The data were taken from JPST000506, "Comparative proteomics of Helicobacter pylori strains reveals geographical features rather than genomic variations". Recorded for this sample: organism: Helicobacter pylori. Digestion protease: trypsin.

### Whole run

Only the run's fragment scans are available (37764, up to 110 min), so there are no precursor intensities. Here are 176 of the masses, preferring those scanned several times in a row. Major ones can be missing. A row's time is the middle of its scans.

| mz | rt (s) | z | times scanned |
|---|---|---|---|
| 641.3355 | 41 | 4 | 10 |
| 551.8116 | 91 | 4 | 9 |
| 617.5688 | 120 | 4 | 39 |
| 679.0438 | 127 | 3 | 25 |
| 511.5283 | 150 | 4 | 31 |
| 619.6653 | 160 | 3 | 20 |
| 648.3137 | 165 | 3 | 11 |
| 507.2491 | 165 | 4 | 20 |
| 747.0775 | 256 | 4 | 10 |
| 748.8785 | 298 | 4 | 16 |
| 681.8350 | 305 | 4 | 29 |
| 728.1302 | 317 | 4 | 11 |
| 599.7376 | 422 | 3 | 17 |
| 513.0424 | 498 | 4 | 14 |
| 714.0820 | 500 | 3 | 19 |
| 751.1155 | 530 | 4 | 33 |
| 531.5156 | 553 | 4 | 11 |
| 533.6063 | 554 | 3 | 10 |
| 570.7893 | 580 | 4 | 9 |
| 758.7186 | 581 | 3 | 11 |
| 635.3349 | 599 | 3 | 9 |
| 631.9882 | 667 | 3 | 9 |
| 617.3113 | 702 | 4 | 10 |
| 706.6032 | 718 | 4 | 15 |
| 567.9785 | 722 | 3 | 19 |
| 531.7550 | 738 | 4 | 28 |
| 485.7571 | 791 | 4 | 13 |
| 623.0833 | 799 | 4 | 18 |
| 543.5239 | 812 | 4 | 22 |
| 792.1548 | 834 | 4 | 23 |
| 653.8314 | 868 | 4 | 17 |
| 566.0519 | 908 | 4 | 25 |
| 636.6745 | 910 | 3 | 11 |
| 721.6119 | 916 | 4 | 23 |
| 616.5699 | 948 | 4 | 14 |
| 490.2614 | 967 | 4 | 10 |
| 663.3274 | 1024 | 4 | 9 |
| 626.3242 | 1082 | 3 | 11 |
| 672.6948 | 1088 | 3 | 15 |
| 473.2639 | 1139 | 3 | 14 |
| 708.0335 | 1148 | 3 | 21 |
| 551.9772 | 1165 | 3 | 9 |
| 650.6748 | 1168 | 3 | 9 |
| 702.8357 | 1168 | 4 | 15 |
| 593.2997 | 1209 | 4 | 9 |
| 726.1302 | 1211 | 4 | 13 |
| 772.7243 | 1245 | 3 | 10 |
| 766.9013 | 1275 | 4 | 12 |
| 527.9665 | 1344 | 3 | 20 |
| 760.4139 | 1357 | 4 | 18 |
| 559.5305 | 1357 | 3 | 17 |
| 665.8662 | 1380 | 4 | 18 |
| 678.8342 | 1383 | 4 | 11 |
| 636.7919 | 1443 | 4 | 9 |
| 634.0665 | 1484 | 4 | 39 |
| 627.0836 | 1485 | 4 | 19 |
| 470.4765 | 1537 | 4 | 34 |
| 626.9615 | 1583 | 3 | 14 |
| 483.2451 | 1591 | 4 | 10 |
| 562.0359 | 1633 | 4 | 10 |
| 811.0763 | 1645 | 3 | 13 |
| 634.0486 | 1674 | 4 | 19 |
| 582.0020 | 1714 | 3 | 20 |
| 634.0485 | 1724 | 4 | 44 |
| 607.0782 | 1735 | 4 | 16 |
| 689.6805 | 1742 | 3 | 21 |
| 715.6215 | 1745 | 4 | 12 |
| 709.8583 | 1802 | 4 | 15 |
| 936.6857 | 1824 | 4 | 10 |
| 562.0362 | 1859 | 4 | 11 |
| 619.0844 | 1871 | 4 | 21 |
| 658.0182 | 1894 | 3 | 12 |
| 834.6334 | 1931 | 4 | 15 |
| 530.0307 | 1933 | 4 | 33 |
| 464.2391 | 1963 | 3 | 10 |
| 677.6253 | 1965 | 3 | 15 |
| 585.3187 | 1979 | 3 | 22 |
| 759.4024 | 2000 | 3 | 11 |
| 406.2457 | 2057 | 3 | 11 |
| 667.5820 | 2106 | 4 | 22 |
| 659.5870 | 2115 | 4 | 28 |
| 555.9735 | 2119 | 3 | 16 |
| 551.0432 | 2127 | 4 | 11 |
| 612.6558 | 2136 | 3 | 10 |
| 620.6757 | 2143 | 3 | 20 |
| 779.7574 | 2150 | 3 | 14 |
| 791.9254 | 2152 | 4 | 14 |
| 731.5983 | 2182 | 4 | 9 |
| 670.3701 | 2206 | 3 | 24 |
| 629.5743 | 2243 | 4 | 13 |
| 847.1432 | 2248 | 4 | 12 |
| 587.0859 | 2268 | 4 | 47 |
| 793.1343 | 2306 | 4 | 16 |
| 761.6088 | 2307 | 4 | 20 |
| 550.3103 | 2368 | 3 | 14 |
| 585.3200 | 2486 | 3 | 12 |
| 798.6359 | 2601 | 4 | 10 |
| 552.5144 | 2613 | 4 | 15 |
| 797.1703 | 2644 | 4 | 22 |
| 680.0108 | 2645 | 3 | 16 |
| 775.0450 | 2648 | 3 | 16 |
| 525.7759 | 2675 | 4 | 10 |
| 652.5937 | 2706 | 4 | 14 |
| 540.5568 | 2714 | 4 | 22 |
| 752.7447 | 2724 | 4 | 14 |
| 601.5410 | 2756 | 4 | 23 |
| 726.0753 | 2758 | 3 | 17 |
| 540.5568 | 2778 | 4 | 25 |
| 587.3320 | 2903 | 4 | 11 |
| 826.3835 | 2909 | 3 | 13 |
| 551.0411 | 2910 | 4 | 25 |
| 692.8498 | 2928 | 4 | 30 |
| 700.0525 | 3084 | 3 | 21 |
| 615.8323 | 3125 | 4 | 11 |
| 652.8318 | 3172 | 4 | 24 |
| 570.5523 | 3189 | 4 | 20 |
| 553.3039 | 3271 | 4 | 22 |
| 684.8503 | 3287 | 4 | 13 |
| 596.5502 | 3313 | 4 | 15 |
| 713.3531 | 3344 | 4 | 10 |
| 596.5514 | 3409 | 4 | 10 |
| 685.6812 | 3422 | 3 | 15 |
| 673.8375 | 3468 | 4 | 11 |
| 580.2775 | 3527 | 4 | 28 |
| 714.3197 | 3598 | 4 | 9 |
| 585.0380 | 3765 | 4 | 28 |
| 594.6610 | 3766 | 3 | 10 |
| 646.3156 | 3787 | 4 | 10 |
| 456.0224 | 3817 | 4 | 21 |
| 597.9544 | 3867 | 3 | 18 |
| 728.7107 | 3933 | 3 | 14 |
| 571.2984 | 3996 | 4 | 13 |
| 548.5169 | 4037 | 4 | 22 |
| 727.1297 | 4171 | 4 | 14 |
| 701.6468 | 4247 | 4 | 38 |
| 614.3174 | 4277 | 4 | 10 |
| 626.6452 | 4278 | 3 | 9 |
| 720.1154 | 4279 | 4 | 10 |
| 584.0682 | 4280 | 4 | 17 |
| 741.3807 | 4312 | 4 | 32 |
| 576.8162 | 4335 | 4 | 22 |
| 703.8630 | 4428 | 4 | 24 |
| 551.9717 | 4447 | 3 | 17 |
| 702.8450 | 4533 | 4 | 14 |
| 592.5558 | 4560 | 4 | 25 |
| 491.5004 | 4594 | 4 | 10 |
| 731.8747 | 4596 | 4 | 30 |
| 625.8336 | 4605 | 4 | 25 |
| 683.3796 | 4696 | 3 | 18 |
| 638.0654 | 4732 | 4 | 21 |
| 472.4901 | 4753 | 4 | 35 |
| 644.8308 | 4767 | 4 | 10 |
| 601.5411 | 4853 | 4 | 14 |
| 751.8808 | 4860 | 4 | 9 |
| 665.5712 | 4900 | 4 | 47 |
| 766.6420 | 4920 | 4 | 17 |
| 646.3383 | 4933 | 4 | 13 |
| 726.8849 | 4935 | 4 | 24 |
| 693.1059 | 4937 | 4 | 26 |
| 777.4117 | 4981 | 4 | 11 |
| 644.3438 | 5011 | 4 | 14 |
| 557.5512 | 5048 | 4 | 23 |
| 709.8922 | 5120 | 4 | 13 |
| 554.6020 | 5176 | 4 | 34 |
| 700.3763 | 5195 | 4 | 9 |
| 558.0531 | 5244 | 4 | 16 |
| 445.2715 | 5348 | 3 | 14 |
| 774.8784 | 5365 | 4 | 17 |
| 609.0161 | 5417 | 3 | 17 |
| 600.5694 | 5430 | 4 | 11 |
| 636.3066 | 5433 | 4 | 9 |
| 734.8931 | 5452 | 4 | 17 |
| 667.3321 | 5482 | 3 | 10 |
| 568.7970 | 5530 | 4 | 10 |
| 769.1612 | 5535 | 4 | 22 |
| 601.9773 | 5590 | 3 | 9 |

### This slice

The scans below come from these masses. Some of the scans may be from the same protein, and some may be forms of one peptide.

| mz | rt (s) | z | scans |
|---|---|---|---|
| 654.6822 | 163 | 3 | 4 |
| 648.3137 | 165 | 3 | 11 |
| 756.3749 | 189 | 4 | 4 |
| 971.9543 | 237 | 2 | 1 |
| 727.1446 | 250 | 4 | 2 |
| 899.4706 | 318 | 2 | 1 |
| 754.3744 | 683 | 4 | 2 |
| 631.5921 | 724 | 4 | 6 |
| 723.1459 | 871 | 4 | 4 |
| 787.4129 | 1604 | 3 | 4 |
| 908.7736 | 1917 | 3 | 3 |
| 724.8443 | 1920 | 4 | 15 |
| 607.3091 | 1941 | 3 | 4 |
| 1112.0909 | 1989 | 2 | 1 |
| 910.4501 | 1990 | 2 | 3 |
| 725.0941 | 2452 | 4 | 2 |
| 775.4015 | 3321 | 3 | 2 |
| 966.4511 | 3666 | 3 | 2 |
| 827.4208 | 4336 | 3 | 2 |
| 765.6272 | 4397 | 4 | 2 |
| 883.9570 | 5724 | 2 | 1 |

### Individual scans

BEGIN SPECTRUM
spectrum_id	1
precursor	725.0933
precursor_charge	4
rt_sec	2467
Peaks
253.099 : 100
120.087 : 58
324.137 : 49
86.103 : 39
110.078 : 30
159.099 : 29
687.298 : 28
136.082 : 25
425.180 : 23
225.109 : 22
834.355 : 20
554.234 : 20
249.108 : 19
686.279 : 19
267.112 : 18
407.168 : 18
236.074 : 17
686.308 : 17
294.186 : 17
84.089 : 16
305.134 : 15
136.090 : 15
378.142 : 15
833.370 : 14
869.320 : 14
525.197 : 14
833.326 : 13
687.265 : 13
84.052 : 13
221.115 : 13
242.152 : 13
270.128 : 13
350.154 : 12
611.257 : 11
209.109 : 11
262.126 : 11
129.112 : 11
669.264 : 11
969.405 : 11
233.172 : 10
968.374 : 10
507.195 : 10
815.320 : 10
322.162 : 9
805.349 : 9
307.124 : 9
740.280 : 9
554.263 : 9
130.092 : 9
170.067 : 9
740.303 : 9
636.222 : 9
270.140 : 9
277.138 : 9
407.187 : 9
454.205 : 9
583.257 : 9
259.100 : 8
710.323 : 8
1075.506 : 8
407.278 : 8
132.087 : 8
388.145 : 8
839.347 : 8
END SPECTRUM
Proposed sequence: DHATFNFLQWYVSEQHEEEVLFK selected as M+1
Confidence: 45%
Next best: DHATFN[Deamidated]FLQWYVSEQHEEEVLFK, 5%
Peak assignments (top candidate): y_2 (294.186), b_4-H2O (407.168), b_4 (425.180), b_5-H2O (554.234), b_6-NH3 (669.264), b_6 (686.279), b_7 (833.370)

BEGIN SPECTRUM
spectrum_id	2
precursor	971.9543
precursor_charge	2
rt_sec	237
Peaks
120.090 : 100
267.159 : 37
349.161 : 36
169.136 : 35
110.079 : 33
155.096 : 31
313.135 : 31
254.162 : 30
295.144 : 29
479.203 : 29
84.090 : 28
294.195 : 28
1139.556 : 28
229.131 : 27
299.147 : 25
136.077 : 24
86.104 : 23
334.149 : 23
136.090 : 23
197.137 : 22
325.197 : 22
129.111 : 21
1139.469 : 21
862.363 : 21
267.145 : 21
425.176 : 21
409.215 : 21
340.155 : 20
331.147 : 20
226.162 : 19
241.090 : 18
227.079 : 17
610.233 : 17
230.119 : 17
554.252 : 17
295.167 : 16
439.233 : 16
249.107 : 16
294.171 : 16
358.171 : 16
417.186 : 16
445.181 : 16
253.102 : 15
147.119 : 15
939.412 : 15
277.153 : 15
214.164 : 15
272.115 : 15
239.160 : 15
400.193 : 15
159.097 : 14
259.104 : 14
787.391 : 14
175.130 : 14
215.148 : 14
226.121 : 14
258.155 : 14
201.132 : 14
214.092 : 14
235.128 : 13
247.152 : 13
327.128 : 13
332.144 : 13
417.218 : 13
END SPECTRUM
Proposed sequence: FFVGPVVEEGFYYDFK
Confidence: 60%
Next best: none in contention
Peak assignments: imm(Y) (136.077), a_2 (267.145), y_2-NH3 (277.153), b_2 (295.144), y_3 (409.215), y_4-H2O (554.252), y_7 (939.412)

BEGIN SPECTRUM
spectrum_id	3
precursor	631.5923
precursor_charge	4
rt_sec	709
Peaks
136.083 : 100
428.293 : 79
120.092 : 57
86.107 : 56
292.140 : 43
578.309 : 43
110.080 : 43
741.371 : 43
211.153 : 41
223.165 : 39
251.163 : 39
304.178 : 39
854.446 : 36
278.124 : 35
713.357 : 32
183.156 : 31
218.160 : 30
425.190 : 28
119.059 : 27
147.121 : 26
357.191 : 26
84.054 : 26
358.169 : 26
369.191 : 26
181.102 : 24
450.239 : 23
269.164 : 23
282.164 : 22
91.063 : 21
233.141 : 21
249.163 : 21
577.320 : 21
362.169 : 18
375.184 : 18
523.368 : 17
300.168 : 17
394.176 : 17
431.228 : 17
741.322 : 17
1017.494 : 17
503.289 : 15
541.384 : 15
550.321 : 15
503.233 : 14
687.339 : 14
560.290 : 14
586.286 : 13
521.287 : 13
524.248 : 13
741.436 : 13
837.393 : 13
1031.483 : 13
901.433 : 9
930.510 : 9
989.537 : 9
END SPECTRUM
Proposed sequence: HLAQAGYIYQVGSGIYNFLPLAK
Confidence: 90%
Next best: none in contention
Peak assignments: b_2-H2O (233.141), b_3-H2O (304.178), y_4 (428.293), b_4 (450.239), b_5 (521.287), y_5 (541.384), b_6-H2O (560.290), b_6 (578.309), b_7 (741.371), b_8 (854.446)

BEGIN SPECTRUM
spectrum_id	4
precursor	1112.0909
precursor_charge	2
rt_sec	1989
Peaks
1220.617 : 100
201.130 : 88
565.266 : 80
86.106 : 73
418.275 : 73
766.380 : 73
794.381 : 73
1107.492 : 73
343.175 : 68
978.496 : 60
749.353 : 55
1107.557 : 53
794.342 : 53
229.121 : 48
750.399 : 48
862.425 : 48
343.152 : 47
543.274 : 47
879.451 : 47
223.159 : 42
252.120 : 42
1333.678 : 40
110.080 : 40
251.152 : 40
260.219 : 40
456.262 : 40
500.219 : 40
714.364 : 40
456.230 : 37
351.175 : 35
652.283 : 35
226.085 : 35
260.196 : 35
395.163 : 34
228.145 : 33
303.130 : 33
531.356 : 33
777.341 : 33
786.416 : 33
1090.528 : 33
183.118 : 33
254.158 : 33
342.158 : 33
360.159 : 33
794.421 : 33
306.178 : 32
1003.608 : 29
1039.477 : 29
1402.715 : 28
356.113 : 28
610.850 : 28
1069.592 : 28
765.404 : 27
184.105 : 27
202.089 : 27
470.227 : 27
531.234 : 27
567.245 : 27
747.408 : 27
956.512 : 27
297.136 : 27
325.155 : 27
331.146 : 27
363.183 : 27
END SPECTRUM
Proposed sequence: DLNLSNHIAEILSSNAISALK
Confidence: 90%
Next best: none in contention
Peak assignments: b_2 (229.121), y_2 (260.196), b_3-H2O (325.155), y_5 (531.356), b_5 (543.274), a_7 (766.380), b_7-NH3 (777.341), b_7 (794.381), b_9 (978.496), b_10-NH3 (1090.528), b_10 (1107.557), b_11 (1220.617), b_13-H2O (1402.715)

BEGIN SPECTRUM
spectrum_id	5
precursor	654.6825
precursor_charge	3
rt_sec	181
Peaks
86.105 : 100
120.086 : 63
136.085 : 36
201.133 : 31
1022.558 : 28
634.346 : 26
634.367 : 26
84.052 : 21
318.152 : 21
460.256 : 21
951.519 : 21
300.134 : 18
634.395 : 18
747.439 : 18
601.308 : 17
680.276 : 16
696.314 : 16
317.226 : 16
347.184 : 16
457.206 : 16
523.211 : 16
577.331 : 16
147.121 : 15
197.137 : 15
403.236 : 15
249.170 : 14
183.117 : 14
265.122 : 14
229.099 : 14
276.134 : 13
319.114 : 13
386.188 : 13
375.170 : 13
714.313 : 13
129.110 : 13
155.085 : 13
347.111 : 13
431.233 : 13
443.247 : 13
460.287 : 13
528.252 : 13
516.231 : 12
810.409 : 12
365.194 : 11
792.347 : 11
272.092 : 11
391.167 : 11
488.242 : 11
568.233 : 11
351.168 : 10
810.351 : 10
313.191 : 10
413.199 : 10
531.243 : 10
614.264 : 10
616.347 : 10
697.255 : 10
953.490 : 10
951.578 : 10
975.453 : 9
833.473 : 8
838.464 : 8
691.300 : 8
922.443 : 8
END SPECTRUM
Proposed sequence: EDLNNAGLIAGFIGPYGLK
Confidence: 90%
Next best: none in contention
Peak assignments: b_5-H2O (568.233), y_5 (577.331), y_12-NH3++ (616.347), y_6 (634.346), b_7 (714.313), y_7 (747.439), b_8-NH3 (810.351), b_9-H2O (922.443), y_9 (951.519), y_10 (1022.558)

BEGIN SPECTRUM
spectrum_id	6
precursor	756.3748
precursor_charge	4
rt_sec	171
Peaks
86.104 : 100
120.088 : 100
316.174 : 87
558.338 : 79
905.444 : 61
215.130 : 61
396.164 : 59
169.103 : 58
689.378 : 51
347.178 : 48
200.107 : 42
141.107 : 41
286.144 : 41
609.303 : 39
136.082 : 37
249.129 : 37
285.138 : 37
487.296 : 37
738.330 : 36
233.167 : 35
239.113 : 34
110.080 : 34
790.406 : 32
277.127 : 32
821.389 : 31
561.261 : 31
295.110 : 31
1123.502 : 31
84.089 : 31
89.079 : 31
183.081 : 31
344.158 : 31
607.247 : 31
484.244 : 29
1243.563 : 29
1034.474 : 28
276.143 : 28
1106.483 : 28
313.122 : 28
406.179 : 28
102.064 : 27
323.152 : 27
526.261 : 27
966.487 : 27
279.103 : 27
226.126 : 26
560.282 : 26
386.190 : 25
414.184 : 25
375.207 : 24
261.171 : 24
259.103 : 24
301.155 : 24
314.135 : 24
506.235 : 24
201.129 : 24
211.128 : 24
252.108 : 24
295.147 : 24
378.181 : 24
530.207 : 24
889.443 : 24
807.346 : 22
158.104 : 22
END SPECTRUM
Proposed sequence: AQFFENSVLLPAFINAHTHFEFSNNK
Confidence: 60%
Next best: none in contention
Peak assignments: b_3 (347.178), y_5 (609.303), y_6 (738.330), b_7-NH3 (807.346), y_9-NH3 (1106.483), y_9 (1123.502), y_10-NH3 (1243.563)

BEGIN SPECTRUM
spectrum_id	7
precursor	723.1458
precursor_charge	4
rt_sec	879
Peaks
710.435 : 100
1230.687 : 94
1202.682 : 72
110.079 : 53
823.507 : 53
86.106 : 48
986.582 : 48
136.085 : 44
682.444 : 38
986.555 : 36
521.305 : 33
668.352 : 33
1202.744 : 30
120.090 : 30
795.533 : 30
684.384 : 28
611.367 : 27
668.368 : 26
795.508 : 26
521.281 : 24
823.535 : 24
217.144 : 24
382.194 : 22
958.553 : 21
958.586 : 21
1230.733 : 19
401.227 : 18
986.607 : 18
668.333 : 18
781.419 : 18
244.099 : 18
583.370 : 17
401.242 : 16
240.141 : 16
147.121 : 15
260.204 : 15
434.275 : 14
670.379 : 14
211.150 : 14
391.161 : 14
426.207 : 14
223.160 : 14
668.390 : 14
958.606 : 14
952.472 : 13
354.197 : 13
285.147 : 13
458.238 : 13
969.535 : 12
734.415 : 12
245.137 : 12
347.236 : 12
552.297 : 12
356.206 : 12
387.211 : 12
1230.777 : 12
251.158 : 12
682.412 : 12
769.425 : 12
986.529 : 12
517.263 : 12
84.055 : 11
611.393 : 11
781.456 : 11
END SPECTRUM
Proposed sequence: MLRPLVIYPFHLGVTEAGNLFSSSIK
Confidence: 99%
Next best: none in contention
Peak assignments: b_2 (245.137), y_3 (347.236), b_3 (401.227), a_5 (583.370), b_5 (611.367), y_13-NH3++ (668.352), y_6 (668.368), a_6 (682.444), b_11++ (684.384), b_6 (710.435), b_13++ (769.425), y_7 (781.456), b_7 (823.535), a_8 (958.586), b_17++ (969.535), b_8 (986.582), b_10 (1230.687)

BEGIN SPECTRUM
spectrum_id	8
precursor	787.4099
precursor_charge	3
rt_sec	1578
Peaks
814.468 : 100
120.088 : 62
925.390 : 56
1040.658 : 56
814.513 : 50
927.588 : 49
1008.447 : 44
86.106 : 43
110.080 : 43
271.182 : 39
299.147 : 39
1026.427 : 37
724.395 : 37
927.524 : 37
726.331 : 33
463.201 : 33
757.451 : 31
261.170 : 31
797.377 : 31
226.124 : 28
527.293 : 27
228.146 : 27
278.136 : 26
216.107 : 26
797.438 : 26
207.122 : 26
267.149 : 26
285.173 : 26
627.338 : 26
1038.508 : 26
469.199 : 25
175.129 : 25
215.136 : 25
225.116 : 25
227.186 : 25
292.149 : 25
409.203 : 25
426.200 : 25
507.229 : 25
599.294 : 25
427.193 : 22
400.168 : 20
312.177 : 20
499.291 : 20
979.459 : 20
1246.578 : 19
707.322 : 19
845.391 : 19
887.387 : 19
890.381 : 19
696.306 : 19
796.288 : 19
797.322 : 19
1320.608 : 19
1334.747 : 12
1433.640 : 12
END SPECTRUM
Proposed sequence: TNATHSNAQTFFILGINEILR
Confidence: 90%
Next best: none in contention
Peak assignments: y_2-NH3 (271.182), b_9++ (463.201), b_5-H2O (507.229), y_5-NH3 (627.338), b_7 (726.331), y_6 (757.451), y_7-NH3 (797.438), y_7 (814.468), b_10-H2O (1008.447), y_9 (1040.658), b_12 (1320.608)

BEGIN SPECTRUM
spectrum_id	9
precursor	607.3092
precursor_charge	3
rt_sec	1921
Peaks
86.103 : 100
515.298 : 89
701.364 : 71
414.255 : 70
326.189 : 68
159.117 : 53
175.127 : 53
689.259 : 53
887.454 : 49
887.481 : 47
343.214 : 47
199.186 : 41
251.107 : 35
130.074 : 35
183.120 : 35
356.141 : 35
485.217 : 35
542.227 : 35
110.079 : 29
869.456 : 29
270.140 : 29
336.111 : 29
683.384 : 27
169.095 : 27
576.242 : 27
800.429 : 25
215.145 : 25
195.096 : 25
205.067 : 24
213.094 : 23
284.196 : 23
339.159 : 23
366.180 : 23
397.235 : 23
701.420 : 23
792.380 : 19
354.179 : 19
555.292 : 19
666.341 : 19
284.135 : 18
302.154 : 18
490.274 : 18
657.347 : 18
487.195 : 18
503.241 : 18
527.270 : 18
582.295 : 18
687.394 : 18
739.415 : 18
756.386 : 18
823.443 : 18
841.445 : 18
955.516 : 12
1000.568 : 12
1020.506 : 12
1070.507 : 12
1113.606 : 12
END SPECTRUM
Proposed sequence: EELM[Oxidation]GMLLSVWTAPAR
Confidence: 65%
Next best: EELMGM[Oxidation]LLSVWTAPAR, 25%
Peak assignments (top candidate): internal GML (302.154), y_3-NH3 (326.189), y_3 (343.214), y_4 (414.255), y_5 (515.298), b_5 (576.242), b_6-H2O (689.259), y_6 (701.364), y_7 (800.429), y_8-H2O (869.456), y_8 (887.481), y_9 (1000.568)

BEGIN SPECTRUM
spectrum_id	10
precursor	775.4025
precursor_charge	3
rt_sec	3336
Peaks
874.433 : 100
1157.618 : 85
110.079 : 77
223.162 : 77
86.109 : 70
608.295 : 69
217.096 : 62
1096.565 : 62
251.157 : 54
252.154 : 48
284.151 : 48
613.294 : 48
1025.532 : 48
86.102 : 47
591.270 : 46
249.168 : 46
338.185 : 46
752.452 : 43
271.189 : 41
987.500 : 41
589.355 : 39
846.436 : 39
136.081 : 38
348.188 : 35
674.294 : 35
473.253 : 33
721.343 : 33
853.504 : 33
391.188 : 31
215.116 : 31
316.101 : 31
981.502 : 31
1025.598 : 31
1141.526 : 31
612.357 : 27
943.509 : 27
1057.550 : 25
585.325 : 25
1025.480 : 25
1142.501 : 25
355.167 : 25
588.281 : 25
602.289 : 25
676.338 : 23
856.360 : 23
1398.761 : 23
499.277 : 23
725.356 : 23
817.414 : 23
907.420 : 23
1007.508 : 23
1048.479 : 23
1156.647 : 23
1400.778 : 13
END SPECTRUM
Proposed sequence: EPILISVTTNTGFELAAQTYR
Confidence: 60%
Next best: none in contention
Peak assignments: y_4++ (284.151), y_2 (338.185), b_7 (752.452), b_8 (853.504)

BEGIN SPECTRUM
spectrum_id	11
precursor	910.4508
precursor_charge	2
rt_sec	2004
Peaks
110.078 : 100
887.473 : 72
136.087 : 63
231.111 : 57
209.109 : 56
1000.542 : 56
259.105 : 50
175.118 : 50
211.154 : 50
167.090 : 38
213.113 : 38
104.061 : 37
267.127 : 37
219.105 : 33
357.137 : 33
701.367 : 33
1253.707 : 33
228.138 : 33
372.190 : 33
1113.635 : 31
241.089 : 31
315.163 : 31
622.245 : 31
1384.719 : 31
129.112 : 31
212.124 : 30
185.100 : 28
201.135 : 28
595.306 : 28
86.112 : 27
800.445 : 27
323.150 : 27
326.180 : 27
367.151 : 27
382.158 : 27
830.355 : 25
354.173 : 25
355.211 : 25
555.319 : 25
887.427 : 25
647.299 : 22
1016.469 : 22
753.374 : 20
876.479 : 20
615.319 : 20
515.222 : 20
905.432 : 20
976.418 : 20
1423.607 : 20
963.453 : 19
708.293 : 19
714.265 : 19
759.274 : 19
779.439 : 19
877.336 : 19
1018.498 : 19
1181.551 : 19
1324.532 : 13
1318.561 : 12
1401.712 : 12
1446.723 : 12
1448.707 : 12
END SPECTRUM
Proposed sequence: EELMGM[Oxidation]LLSVWTAPAR
Confidence: 45%
Next best: EELM[Oxidation]GMLLSVWTAPAR, 45%
Peak assignments (top candidate): imm(R) (129.112), y_1 (175.118), y_3-NH3 (326.180), y_6 (701.367), y_7 (800.445), y_8 (887.473), y_9 (1000.542), y_10 (1113.635), y_13 (1448.707)

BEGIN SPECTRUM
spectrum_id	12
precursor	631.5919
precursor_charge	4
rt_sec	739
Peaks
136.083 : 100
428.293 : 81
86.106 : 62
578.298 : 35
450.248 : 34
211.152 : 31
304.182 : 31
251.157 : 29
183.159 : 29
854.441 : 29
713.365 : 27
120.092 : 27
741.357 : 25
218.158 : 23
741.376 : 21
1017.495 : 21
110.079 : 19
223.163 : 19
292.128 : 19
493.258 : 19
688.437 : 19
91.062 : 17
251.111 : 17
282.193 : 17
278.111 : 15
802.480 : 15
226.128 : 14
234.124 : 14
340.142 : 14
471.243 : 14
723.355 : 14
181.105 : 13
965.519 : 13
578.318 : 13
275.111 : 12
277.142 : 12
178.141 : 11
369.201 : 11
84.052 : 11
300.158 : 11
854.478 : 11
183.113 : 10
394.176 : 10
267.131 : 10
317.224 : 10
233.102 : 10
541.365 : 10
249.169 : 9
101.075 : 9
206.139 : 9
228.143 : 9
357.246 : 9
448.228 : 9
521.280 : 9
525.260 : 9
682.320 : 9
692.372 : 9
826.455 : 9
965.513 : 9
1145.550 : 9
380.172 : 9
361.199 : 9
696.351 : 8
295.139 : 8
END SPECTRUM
Same precursor as scan 3. Recurring here: scan 3's b_4, b_5, b_6, b_7, b_8 and y_4.
Proposed sequence: HLAQAGYIYQVGSGIYNFLPLAK
Confidence: 90%
Next best: none in contention
Peak assignments: internal AGY (292.128), b_3-H2O (304.182), y_4 (428.293), b_4 (450.248), b_5 (521.280), y_5 (541.365), b_6 (578.298), y_6 (688.437), a_7 (713.365), b_14++ (723.355), b_7 (741.376), y_7 (802.480), y_15-H2O++ (826.455), b_8 (854.441)

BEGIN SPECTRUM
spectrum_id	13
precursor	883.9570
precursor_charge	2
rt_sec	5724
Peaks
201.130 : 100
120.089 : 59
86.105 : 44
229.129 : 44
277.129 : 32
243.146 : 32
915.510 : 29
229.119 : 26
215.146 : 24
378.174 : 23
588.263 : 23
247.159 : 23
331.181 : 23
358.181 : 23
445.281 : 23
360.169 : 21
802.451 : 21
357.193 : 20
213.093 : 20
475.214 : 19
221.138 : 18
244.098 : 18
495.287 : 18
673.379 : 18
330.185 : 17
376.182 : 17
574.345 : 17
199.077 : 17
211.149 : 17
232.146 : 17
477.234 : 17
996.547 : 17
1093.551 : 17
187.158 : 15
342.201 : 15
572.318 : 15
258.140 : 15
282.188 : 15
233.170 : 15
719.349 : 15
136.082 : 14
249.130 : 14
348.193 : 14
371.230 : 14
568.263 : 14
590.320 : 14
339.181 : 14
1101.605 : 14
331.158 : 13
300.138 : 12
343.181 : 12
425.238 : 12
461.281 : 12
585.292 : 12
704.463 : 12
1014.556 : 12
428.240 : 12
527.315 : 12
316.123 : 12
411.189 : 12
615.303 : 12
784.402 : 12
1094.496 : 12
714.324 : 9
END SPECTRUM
Proposed sequence: DLFETFVIEVENLAK
Confidence: 90%
Next best: none in contention
Peak assignments: b_2 (229.119), a_3 (348.193), b_3-H2O (358.181), b_3 (376.182), y_4-NH3 (428.240), y_4 (445.281), y_10-H2O++ (572.318), b_5-H2O (588.263), y_6 (673.379), y_7-H2O (784.402), y_8 (915.510)

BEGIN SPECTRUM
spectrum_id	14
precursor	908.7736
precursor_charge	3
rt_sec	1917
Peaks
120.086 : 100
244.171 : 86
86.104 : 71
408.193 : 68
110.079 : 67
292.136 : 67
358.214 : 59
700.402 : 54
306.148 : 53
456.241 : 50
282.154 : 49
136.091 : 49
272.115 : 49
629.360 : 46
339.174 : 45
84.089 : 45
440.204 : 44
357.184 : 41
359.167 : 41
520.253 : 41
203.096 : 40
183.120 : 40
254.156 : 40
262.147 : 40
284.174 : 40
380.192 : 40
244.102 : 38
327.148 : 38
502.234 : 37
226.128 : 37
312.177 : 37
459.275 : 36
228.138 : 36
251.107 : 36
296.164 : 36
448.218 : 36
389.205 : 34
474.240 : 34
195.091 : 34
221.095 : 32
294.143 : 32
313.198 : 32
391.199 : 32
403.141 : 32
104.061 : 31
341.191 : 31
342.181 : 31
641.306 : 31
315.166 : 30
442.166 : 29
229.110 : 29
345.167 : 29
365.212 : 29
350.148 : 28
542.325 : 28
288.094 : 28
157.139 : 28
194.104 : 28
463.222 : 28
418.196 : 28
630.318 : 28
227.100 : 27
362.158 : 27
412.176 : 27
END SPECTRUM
Proposed sequence: SGFVGLGYELDDGDGNLAIMASALNPK
Confidence: 60%
Next best: none in contention
Peak assignments: y_3 (358.214), b_4 (391.199), b_5 (448.218), y_5 (542.325), y_6 (629.360), y_7 (700.402)

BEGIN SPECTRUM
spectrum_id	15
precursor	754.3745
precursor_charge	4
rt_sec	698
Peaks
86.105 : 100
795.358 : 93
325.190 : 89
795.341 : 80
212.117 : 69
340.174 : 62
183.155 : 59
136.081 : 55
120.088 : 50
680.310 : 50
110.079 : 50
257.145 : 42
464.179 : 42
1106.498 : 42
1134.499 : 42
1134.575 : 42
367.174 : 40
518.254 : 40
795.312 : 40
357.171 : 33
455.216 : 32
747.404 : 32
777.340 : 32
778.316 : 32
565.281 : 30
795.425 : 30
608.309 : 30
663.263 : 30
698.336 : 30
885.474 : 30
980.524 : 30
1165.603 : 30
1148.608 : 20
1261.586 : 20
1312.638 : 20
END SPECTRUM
Proposed sequence: RFFNDDPIEIMPNIFYYQHSLNIK
Confidence: 60%
Next best: none in contention
Peak assignments: b_4 (565.281), b_5 (680.310), b_6-H2O (777.340), b_6-NH3 (778.316), b_6 (795.341), b_13++ (795.358), b_9 (1134.499), y_9 (1165.603), b_21-NH3++ (1312.638)

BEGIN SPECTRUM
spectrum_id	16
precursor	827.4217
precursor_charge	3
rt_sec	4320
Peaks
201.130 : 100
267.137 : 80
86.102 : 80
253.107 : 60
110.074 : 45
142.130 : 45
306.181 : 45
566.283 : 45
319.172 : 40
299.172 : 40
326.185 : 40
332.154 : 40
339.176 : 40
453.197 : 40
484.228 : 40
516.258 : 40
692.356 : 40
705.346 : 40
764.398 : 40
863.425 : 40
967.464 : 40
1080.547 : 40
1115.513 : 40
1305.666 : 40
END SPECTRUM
Proposed sequence: unidentified

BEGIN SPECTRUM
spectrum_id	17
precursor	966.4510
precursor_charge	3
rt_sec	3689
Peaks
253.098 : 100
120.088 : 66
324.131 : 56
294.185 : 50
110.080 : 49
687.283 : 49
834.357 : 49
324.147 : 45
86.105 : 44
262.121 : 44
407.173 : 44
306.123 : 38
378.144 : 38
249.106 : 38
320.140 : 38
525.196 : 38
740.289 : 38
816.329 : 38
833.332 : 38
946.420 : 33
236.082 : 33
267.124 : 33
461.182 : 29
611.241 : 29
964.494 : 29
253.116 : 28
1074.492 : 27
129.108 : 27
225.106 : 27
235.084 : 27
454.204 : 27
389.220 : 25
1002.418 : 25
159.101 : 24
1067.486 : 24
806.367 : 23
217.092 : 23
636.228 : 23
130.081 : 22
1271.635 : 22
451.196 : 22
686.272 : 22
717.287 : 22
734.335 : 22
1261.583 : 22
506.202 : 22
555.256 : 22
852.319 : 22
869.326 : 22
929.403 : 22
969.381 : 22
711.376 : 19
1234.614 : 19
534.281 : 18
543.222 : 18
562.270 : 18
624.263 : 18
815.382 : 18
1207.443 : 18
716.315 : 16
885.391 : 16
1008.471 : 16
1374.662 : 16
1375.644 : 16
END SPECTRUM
Proposed sequence: DHATFN[Deamidated]FLQWYVSEQHEEEVLFK
Confidence: 90%
Next best: none in contention
Peak assignments: b_2-H2O (235.084), b_2 (253.098), y_2 (294.185), b_3-H2O (306.123), b_3 (324.131), b_4-H2O (407.173), b_6 (687.283), b_7 (834.357), b_17++ (1067.486), b_10 (1261.583), y_11 (1374.662)

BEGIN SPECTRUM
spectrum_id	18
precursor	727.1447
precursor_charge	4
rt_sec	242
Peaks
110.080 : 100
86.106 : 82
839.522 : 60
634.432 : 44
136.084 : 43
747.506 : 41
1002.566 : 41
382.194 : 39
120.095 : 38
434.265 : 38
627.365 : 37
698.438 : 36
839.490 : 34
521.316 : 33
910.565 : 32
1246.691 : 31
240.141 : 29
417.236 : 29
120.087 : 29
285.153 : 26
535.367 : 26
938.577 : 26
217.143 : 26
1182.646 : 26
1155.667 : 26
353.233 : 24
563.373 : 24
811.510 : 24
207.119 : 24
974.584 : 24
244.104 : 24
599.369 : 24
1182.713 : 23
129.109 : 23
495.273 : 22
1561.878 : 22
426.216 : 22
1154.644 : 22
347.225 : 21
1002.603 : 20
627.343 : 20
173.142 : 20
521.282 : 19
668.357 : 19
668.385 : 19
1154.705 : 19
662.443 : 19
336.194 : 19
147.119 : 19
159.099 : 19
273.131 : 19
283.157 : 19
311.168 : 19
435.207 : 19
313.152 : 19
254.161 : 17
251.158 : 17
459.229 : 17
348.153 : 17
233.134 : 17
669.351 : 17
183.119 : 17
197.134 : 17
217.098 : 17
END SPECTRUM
Against scan 7, this peptide measures about 16.00 Da heavier. Shared peaks include that scan's y_6. Moved by the same mass: scan 7's b_5 to 627.365, b_7 to 839.522, b_8 to 1002.566, b_10 to 1246.691.
Proposed sequence: M[Oxidation]LRPLVIYPFHLGVTEAGNLFSSSIK
Confidence: 90%
Next best: none in contention
Peak assignments: a_2 (233.134), y_3 (347.225), b_3 (417.236), y_4 (434.265), a_5 (599.369), b_5 (627.365), y_6 (668.357), b_7 (839.522), b_8-CH4SO (938.577), a_8 (974.584), b_8 (1002.566), b_10 (1246.691)

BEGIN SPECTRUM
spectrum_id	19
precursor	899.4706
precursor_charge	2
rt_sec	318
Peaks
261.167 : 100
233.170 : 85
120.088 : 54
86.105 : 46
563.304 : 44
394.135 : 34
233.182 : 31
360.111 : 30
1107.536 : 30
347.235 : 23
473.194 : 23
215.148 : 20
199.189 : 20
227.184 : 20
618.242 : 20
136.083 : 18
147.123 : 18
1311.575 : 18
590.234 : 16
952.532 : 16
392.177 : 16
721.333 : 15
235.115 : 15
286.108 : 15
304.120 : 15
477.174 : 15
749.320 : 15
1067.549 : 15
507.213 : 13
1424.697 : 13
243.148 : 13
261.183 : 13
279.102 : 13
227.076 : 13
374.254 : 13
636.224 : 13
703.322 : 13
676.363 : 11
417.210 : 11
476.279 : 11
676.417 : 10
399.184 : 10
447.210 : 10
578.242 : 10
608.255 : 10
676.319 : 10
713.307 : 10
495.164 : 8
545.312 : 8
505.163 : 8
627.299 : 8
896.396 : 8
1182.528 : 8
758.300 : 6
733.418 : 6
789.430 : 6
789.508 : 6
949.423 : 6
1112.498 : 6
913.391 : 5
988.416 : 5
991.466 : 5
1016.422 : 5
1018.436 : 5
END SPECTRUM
Proposed sequence: IFLLEDDYLLSESIK
Confidence: 90%
Next best: none in contention
Peak assignments: b_2-H2O (243.148), y_3 (347.235), y_4 (476.279), y_5 (563.304), y_8 (952.532), b_8-H2O (991.466), y_9 (1067.549), y_12 (1424.697)

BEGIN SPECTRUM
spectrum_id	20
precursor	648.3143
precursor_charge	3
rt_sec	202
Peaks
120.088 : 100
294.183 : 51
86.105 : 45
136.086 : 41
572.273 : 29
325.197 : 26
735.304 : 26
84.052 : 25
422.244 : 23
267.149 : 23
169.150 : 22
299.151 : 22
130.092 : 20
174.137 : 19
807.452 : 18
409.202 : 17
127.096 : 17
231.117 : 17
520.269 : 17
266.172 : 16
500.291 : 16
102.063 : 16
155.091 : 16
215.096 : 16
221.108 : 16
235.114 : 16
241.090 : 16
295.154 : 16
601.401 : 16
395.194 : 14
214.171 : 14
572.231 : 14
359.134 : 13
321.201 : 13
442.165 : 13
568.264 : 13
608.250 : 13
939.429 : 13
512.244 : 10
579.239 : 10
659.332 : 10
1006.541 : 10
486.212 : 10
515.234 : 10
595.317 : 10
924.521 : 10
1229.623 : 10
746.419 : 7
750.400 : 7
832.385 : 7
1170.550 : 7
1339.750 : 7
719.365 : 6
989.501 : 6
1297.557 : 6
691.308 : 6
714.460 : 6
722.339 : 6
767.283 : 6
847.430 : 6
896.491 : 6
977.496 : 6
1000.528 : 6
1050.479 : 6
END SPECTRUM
Proposed sequence: FFVGPVVEEGFYYDFK
Confidence: 90%
Next best: none in contention
Peak assignments: a_2 (267.149), y_2 (294.183), y_3 (409.202), y_4 (572.273), b_7 (746.419), y_7 (939.429)

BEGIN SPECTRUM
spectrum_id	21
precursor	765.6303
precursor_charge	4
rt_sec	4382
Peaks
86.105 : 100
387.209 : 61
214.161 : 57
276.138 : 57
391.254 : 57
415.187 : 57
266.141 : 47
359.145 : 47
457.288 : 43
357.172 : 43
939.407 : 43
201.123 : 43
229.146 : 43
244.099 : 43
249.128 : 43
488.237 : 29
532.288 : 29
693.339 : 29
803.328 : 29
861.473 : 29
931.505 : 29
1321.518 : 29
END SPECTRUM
Proposed sequence: unknown

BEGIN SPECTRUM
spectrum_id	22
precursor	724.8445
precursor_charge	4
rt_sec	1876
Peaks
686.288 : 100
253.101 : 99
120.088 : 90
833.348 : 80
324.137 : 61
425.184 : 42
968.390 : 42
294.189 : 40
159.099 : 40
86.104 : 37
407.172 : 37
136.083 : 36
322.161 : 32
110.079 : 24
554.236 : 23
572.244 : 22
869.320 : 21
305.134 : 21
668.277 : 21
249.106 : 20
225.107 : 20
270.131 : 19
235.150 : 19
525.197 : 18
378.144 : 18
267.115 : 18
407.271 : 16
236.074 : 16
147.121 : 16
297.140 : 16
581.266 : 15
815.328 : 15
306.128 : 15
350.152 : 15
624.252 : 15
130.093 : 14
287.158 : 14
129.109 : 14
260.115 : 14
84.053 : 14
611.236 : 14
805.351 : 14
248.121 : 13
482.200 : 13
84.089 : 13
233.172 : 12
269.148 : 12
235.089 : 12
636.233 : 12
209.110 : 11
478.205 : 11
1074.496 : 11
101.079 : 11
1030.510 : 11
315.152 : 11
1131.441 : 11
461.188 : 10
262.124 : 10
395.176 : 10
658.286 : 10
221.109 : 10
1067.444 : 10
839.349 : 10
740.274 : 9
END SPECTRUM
Proposed sequence: DHATFNFLQWYVSEQHEEEVLFK
Confidence: 90%
Next best: none in contention
Peak assignments: b_3 (324.137), b_4-H2O (407.172), y_3 (407.271), b_4 (425.184), internal QWY (478.205), internal SEQH (482.200), b_5-H2O (554.236), b_5 (572.244), b_6-H2O (668.277), b_6 (686.288), b_7 (833.348), y_8 (1030.510), b_9 (1074.496)

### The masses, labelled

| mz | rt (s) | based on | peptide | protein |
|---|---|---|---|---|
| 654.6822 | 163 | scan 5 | EDLNNAGLIAGFIGPYGLK | a variant or close relative of proS |
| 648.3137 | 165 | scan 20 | FFVGPVVEEGFYYDFK | thrS |
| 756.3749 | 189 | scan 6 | AQFFENSVLLPAFINAHTHFEFSNNK (uncertain) | HP_0267, if the peptide is right |
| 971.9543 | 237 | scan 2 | FFVGPVVEEGFYYDFK (uncertain) | thrS, if the peptide is right |
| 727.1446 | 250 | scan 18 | M[Oxidation]LRPLVIYPFHLGVTEAGNLFSSSIK | ispG |
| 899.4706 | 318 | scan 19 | IFLLEDDYLLSESIK | Two-component regulator (A0A238GWL7) |
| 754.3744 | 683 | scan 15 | RFFNDDPIEIMPNIFYYQHSLNIK (uncertain) | a variant or close relative of Two-component regulator (A0A238GWL7), if the peptide is right |
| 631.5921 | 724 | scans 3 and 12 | HLAQAGYIYQVGSGIYNFLPLAK | proS |
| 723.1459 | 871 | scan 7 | MLRPLVIYPFHLGVTEAGNLFSSSIK | ispG |
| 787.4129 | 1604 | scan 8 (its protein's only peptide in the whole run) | TNATHSNAQTFFILGINEILR | Lytic transglycosylase domain-containing protein (A0A7K1P222) (rests on one peptide) |
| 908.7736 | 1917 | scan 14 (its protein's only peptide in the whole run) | SGFVGLGYELDDGDGNLAIMASALNPK (uncertain) | Outer membrane protein C (A0A7K1P1U7), if the peptide is right (rests on one peptide) |
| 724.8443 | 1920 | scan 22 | DHATFNFLQWYVSEQHEEEVLFK | ftnA |
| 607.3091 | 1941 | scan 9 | EELM[Oxidation]GMLLSVWTAPAR (site uncertain) | rplJ |
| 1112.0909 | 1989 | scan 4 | DLNLSNHIAEILSSNAISALK | a variant or close relative of trhP |
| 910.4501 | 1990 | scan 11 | EELMGM[Oxidation]LLSVWTAPAR (site uncertain) | rplJ |
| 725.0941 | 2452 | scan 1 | DHATFNFLQWYVSEQHEEEVLFK selected as M+1 (only a guess) | ftnA, if the peptide is right |
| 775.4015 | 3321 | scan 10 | EPILISVTTNTGFELAAQTYR (uncertain) | 3-deoxy-D-manno-octulosonic acid transferase (A0AB74KLV6), if the peptide is right |
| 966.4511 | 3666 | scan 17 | DHATFN[Deamidated]FLQWYVSEQHEEEVLFK | ftnA |
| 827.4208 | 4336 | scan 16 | unlabelled | - |
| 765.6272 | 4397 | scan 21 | unlabelled | - |
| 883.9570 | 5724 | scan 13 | DLFETFVIEVENLAK | ispG |

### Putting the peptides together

- Scans 3, 5 and 12: 2 peptides of Proline--tRNA ligase (proS, P56124) or of its close relatives.
- Scans 7, 13 and 18: 2 peptides of 4-hydroxy-3-methylbut-2-en-1-yl diphosphate synthase (flavodoxin) (ispG, Q9ZLL0). These scans cover residues 188-213 and 337-351 of its 359 residues.